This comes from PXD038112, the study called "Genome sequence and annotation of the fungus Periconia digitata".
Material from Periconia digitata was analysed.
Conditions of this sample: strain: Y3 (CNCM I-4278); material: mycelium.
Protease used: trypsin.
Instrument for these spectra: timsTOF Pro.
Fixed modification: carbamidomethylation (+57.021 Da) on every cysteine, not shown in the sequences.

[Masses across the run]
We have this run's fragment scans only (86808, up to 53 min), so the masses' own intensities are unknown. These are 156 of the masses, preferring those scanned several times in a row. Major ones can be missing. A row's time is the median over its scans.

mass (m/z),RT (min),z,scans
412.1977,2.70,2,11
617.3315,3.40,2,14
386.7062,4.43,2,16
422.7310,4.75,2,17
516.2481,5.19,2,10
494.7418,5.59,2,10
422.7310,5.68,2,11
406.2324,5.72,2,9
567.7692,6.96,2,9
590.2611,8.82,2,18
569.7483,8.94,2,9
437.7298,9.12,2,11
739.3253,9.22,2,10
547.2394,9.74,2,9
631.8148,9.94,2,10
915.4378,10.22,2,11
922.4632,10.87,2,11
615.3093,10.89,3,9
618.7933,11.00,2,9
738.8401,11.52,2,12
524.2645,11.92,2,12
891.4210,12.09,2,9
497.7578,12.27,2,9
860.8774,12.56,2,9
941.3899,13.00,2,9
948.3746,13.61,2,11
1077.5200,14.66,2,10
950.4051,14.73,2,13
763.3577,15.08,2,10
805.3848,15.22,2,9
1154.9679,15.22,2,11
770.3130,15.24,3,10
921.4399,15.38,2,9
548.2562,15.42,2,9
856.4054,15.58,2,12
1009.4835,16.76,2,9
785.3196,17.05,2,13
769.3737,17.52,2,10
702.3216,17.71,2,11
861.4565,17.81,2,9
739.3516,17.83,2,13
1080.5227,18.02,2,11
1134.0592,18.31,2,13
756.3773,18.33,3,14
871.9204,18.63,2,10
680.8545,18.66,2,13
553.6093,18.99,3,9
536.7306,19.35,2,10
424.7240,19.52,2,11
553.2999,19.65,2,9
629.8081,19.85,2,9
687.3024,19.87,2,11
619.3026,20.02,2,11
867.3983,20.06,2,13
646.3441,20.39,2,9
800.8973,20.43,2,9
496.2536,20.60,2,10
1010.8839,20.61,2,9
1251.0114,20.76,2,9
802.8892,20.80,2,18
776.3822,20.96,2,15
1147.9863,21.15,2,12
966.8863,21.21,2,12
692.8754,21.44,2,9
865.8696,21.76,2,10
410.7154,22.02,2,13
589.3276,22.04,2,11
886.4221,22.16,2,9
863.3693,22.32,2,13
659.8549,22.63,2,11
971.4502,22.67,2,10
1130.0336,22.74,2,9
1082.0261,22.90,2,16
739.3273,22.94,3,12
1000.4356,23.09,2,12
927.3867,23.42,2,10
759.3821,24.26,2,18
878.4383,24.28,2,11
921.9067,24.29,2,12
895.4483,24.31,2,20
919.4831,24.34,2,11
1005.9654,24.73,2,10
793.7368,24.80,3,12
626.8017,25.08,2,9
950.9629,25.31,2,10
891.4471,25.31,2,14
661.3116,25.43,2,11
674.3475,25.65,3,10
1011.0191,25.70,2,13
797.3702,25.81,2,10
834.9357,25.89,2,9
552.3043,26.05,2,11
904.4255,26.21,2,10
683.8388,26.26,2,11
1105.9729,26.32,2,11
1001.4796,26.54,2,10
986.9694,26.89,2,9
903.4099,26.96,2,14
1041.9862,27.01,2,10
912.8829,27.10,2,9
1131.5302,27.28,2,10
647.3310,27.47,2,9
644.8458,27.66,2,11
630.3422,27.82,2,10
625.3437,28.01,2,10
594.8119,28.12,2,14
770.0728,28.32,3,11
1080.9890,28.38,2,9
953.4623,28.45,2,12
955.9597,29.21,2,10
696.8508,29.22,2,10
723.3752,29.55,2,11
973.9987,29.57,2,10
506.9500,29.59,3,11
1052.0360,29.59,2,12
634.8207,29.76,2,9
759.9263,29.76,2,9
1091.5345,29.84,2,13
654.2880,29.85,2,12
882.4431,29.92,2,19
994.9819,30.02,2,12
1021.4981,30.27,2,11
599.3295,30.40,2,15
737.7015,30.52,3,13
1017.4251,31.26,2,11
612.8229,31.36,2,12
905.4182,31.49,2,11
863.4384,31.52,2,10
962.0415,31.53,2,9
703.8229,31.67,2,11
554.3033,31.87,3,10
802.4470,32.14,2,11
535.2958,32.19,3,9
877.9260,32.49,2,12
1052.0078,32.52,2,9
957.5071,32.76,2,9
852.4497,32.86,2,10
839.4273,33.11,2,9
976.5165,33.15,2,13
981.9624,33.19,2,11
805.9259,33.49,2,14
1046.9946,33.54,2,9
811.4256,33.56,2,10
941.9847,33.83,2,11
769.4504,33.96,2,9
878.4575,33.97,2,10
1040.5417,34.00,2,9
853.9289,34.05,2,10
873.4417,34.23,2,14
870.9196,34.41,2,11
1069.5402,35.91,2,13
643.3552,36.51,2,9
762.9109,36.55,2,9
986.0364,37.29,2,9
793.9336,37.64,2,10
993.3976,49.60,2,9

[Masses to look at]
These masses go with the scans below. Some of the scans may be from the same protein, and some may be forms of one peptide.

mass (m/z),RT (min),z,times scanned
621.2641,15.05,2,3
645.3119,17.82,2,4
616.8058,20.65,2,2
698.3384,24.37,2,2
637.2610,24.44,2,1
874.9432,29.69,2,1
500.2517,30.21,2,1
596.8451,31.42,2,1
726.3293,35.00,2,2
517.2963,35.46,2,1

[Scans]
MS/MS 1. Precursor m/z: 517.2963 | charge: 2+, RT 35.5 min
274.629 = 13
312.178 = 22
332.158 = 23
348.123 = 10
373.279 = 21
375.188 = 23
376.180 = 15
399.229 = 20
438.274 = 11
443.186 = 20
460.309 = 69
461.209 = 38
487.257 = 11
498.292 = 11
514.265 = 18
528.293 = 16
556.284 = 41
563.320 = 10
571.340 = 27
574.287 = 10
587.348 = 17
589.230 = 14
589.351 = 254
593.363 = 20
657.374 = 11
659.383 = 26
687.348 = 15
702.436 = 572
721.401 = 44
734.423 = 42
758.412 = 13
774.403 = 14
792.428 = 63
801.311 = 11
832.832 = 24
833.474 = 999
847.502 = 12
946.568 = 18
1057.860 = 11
Explained peaks: 332.158 [b3], 373.279 [y3], 460.309 [y4], 487.257 [int. LMIE], 571.340 [y5-H2O], 574.287 [b5], 589.351 [y5], 702.436 [y6], 774.403 [b7], 833.474 [y7], 946.568 [y8]
Leading candidate: SLMIESLLK 0.99

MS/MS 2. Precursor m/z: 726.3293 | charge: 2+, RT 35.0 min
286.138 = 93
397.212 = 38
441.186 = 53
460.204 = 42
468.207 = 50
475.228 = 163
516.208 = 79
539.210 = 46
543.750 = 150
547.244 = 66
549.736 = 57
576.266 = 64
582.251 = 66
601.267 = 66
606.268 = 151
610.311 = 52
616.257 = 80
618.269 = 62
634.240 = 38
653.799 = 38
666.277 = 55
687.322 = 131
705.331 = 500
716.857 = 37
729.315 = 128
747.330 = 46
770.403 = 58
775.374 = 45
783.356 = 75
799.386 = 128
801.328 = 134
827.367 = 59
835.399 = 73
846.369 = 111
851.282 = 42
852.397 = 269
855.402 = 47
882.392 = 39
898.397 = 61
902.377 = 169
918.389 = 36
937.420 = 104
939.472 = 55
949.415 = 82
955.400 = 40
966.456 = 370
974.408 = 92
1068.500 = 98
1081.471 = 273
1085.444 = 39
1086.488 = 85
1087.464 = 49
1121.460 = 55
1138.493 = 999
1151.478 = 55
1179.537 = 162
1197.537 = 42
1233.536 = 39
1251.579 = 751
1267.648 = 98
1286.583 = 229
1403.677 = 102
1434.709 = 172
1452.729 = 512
Explained peaks: 286.138 [int. LGD], 468.207 [b5-H2O], 475.228 [y4], 582.251 [b6-H2O], 606.268 [y5], 687.322 [y6-H2O], 705.331 [y6], 729.315 [b7-H2O], 747.330 [b7], 852.397 [y7], 949.415 [y8-NH3], 966.456 [y8], 1081.471 [y9], 1121.460 [y10-NH3], 1138.493 [y10], 1197.537 [b11-H2O], 1251.579 [y11], 1286.583 [b12]
Leading candidate: EALGDNFVMHTAF 0.99

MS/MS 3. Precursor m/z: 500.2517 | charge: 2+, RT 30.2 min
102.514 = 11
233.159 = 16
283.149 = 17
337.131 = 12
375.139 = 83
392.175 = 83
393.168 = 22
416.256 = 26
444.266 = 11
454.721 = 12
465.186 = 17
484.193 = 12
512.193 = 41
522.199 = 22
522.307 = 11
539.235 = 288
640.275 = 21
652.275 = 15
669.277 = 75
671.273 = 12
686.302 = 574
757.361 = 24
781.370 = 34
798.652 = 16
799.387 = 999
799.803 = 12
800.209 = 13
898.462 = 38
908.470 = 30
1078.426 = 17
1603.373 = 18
Explained peaks: 375.139 [y3-NH3], 392.175 [y3], 512.193 [int. FFGC], 539.235 [y4], 669.277 [y5-NH3], 686.302 [y5], 799.387 [y6], 898.462 [y7]
Leading candidate: TVLFFGCR 0.99

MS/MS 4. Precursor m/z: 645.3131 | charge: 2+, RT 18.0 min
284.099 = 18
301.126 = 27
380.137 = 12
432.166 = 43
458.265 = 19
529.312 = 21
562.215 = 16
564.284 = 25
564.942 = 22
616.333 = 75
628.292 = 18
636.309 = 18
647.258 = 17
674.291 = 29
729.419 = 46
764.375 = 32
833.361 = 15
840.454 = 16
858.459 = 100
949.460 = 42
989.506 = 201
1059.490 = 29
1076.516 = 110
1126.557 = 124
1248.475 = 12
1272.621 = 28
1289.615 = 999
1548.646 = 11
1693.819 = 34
Explained peaks: 301.126 [b2], 432.166 [b3], 458.265 [y4], 616.333 [y6], 636.309 [p-H2O²⁺], 674.291 [b5], 729.419 [y7], 840.454 [y8-H2O], 858.459 [y8], 989.506 [y9], 1126.557 [y10], 1289.615 [p]
Leading candidate: YHMEISAPVSR 0.99

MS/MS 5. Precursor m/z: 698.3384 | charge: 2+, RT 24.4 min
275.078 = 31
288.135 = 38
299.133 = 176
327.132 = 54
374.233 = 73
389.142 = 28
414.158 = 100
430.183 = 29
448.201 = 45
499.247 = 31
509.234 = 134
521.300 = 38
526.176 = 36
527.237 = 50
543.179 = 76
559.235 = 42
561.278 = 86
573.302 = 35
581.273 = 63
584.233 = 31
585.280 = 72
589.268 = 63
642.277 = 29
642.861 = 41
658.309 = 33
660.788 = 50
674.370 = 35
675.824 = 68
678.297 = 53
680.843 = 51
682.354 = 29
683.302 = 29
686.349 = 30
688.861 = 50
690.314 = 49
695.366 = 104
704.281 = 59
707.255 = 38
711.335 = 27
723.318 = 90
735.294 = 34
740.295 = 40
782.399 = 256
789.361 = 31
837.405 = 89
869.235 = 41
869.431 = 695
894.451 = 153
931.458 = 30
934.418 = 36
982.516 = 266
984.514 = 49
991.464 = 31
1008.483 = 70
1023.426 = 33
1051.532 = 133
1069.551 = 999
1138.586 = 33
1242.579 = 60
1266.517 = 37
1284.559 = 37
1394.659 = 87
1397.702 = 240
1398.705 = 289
Explained peaks: 299.133 [a2], 327.132 [b2], 374.233 [y3], 414.158 [b3], 509.234 [b4-H2O], 521.300 [y4], 683.302 [b6-H2O], 695.366 [y6], 782.399 [y7], 869.431 [y8], 982.516 [y9], 1051.532 [y10-H2O], 1069.551 [y10]
Leading candidate: YYSISSSSFVQK 0.99

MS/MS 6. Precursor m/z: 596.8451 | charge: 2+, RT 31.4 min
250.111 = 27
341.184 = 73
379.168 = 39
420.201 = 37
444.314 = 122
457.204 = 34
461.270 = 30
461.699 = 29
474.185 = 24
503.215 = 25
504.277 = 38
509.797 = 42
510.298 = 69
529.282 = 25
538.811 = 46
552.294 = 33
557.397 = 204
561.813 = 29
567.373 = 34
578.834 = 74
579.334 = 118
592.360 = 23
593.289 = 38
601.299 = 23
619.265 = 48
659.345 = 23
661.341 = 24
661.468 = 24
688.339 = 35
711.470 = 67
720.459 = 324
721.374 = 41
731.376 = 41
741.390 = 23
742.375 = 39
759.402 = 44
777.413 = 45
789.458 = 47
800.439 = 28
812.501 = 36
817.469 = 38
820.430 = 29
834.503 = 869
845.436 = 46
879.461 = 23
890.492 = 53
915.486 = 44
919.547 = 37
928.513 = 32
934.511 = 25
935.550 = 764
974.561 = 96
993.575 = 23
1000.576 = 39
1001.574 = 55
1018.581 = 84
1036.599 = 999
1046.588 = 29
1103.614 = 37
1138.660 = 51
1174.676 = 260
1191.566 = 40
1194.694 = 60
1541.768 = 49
Explained peaks: 341.184 [b4-H2O], 444.314 [y4], 461.270 [int. YLLA], 504.277 [int. NYLL], 509.797 [y9-H2O²⁺], 510.298 [y9-NH3²⁺], 557.397 [y5], 619.265 [b6-NH3], 720.459 [y6], 731.376 [b7-H2O], 817.469 [y7-NH3], 834.503 [y7], 845.436 [b8-NH3], 915.486 [b9-H2O], 935.550 [y8], 1018.581 [y9-H2O], 1036.599 [y9], 1046.588 [b10]
Leading candidate: GVTTNYLLALK 0.99

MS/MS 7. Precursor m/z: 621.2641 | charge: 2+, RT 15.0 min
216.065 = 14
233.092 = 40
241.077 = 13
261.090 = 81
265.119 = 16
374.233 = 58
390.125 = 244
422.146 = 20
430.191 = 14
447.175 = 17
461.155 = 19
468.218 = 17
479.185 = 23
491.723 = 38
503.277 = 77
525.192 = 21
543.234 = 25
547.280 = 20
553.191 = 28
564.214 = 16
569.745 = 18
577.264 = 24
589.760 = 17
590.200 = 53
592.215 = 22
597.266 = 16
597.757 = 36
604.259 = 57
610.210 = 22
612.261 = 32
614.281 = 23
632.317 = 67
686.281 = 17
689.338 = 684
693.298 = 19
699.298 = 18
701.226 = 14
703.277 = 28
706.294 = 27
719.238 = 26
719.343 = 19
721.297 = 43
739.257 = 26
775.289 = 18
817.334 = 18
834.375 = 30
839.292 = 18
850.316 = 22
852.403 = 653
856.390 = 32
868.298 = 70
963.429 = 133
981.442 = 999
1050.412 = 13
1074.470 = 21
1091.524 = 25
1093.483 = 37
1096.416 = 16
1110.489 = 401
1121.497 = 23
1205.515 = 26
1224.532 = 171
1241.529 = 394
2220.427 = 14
Explained peaks: 233.092 [a2], 261.090 [b2], 374.233 [y3], 390.125 [b3], 503.277 [y4], 525.192 [a4], 553.191 [b4], 610.210 [b5], 612.261 [p-H2O²⁺], 632.317 [y5], 689.338 [y6], 739.257 [b6], 852.403 [y7], 868.298 [b7], 963.429 [y8-H2O], 981.442 [y8], 1110.489 [y9], 1241.529 [p]
Leading candidate: MEEYGEELNK 0.99

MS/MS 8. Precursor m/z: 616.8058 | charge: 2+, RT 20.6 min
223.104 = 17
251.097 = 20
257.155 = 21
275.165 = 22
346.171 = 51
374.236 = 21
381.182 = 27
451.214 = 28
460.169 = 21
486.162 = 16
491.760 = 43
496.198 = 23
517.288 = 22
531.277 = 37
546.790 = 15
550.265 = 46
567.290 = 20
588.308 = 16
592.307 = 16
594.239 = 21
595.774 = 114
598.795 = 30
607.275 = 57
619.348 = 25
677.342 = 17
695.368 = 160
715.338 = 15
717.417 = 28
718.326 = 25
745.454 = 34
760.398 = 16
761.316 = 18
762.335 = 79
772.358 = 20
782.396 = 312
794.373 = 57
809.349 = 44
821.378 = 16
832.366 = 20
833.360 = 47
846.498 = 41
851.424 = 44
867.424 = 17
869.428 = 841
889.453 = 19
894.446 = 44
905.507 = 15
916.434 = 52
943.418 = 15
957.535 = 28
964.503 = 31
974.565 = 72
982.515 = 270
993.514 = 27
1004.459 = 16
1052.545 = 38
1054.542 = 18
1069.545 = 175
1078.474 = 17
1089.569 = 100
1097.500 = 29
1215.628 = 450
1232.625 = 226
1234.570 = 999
Compared with scan 5, this peptide measures about 163.07 Da lighter. The peaks in common include that scan's y3, y6, y7, y8, y9 and y10. Moved by the same mass: scan 5's b3 to 251.097 (b2 here).
Explained peaks: 223.104 [a2], 251.097 [b2], 275.165 [y2], 346.171 [b3-H2O], 374.236 [y3], 451.214 [b4], 491.760 [y9²⁺], 695.368 [y6], 782.396 [y7], 851.424 [y8-H2O], 869.428 [y8], 964.503 [y9-H2O], 982.515 [y9], 1069.545 [y10]
Leading candidate: YSISSSSFVQK 0.99

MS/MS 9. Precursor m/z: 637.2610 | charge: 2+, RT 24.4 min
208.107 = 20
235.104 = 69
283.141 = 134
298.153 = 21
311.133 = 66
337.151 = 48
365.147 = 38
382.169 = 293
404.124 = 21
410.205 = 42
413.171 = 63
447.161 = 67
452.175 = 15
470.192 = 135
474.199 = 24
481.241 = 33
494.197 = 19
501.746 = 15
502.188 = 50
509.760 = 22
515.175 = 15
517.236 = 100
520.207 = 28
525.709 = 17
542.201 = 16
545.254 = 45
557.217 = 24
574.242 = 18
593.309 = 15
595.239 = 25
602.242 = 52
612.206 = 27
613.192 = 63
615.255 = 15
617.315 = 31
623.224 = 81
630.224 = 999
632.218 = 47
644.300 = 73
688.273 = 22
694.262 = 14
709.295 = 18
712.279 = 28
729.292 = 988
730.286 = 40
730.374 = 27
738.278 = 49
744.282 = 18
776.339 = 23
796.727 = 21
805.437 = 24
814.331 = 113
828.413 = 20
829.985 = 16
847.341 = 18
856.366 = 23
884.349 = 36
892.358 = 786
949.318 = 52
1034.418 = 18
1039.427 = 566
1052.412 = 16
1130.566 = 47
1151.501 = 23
Explained peaks: 235.104 [b2], 283.141 [int. YF-CO], 298.153 [y3], 311.133 [int. YF], 365.147 [y7²⁺], 382.169 [b3], 410.205 [int. FYV], 413.171 [y4], 452.175 [y5-H2O], 470.192 [y5], 474.199 [int. YFY], 520.207 [y9²⁺], 612.206 [y6-H2O], 630.224 [y6], 644.300 [b5], 729.292 [y7], 892.358 [y8], 1039.427 [y9]
Leading candidate: AYFYVCGDAAH 0.99

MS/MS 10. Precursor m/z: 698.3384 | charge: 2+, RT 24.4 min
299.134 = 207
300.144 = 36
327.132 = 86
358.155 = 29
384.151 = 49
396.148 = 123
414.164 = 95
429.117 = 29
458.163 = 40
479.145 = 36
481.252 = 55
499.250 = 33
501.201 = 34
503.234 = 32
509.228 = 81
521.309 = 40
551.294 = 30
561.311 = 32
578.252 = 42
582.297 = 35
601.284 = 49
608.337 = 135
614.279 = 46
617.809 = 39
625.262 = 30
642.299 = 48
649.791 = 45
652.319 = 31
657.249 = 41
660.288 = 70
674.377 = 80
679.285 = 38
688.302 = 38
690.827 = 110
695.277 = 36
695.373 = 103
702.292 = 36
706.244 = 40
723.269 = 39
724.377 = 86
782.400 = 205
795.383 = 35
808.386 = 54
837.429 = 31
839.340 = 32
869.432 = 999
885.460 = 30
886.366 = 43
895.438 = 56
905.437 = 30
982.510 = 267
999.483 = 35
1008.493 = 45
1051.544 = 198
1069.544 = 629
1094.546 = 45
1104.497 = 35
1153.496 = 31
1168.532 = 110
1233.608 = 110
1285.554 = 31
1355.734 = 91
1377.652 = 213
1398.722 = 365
The same precursor as scan 5 and at about the same time. Recurring here: scan 5's b2, b3, y4, y6, y7, y8, y9 and y10.
Explained peaks: 299.134 [a2], 327.132 [b2], 414.164 [b3], 521.309 [y4], 608.337 [y5], 614.279 [b5], 695.373 [y6], 782.400 [y7], 869.432 [y8], 982.510 [y9], 1051.544 [y10-H2O], 1069.544 [y10]
Leading candidate: YYSISSSSFVQK 0.99
Apparently also in the isolation window: LDCNGYLLEDGK (2+, m/z 698.82): 723.269 [b6], 837.429 [y7], 1008.493 [y9], 1168.532 [y10]

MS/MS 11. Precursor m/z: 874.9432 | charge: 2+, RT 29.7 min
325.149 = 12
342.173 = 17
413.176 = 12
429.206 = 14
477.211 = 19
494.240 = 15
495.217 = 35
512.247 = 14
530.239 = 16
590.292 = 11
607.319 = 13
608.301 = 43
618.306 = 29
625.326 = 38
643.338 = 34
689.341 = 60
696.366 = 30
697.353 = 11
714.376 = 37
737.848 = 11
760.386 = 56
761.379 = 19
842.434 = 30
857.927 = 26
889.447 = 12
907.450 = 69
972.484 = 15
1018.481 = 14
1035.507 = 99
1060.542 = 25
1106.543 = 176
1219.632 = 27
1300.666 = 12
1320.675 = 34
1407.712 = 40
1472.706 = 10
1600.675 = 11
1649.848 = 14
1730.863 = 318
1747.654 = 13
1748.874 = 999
Explained peaks: 325.149 [b3-NH3], 342.173 [b3], 429.206 [b4], 512.247 [b5-H2O], 618.306 [y5], 625.326 [b6-H2O], 643.338 [b6], 689.341 [y6], 696.366 [b7-H2O], 697.353 [b7-NH3], 714.376 [b7], 760.386 [y7], 842.434 [b8], 889.447 [y8-H2O], 907.450 [y8], 972.484 [b9-NH3], 1018.481 [y9-NH3], 1035.507 [y9], 1060.542 [b10], 1106.543 [y10], 1219.632 [y11], 1320.675 [y12], 1407.712 [y13], 1748.874 [p]
Leading candidate: QNVSTIAQFAANDEIK 0.99

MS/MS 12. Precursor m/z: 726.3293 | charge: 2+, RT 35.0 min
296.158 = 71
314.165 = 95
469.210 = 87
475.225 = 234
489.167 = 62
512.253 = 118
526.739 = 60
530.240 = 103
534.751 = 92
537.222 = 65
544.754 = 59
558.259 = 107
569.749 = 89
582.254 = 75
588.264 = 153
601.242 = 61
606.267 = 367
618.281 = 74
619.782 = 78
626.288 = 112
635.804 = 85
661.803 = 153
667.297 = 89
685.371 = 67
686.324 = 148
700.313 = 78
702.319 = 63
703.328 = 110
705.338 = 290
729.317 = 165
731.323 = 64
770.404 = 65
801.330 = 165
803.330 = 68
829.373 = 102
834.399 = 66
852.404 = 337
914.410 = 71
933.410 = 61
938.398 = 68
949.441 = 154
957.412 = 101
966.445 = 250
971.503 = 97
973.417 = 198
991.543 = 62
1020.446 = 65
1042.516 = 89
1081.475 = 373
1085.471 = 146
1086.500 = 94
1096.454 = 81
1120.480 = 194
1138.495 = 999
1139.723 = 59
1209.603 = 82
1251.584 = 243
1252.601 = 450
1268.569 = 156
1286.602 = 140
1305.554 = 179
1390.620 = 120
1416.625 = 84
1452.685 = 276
The same precursor as scan 2 and at about the same time. Recurring here: scan 2's y4, y5, y6, y7, y8, y9, y10 and y11.
Explained peaks: 296.158 [b3-H2O], 314.165 [b3], 475.225 [y4], 569.749 [y10²⁺], 582.254 [b6-H2O], 588.264 [y5-H2O], 606.267 [y5], 626.288 [y11²⁺], 661.803 [y12²⁺], 705.338 [y6], 729.317 [b7-H2O], 829.373 [b8-NH3], 834.399 [y7-H2O], 852.404 [y7], 949.441 [y8-NH3], 966.445 [y8], 1081.475 [y9], 1120.480 [y10-H2O], 1138.495 [y10], 1251.584 [y11], 1268.569 [b12-H2O], 1286.602 [b12]
Leading candidate: EALGDNFVMHTAF 0.99

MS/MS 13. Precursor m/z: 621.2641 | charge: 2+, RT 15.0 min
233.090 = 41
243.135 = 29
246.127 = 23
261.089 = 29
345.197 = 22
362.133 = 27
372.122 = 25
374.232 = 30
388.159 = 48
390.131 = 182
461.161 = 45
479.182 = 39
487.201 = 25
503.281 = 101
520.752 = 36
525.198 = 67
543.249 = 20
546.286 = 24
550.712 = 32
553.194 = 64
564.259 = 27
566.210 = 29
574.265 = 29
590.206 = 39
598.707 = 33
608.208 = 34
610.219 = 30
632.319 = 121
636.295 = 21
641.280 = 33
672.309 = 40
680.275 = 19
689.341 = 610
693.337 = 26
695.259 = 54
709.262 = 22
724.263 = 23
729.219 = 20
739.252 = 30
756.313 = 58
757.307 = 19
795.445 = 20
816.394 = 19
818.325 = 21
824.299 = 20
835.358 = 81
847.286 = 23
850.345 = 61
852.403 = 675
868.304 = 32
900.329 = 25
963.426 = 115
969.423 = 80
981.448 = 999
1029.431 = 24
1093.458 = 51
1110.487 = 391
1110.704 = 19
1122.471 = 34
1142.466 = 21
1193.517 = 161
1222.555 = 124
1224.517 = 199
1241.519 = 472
Same precursor as scan 7 and at about the same time. Recurring here: scan 7's b7, y3, y4, y5, y6, y7, y8 and y9.
Explained peaks: 233.090 [a2], 243.135 [int. EL], 261.089 [b2], 362.133 [a3], 372.122 [b3-H2O], 374.232 [y3], 390.131 [b3], 503.281 [y4], 525.198 [a4], 553.194 [b4], 610.219 [b5], 632.319 [y5], 672.309 [y6-NH3], 689.341 [y6], 739.252 [b6], 852.403 [y7], 868.304 [b7], 963.426 [y8-H2O], 981.448 [y8], 1093.458 [y9-NH3], 1110.487 [y9]
Leading candidate: MEEYGEELNK 0.99

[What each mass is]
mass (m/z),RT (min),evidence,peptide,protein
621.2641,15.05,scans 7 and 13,MEEYGEELNK,cprA
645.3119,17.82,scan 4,YHMEISAPVSR,cprA
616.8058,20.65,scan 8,YSISSSSFVQK,cprA
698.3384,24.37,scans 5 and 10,YYSISSSSFVQK,cprA
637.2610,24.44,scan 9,AYFYVCGDAAH,cprA
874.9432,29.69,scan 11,QNVSTIAQFAANDEIK,cprA
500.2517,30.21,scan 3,TVLFFGCR,cprA
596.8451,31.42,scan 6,GVTTNYLLALK,cprA
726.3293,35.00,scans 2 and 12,EALGDNFVMHTAF,cprA
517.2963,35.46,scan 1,SLMIESLLK,cprA

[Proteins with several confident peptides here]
- Scans 1, 2, 3, 4, 5, 6, 7, 8, 9, 10, 11, 12 and 13: 10 peptides of NADPH--cytochrome P450 reductase (cprA, A0A9W4XST6). These scans cover residues 371-397, 440-448, 453-464, 487-497, 578-585, 602-614, 628-637 and 643-653 of its 696 residues.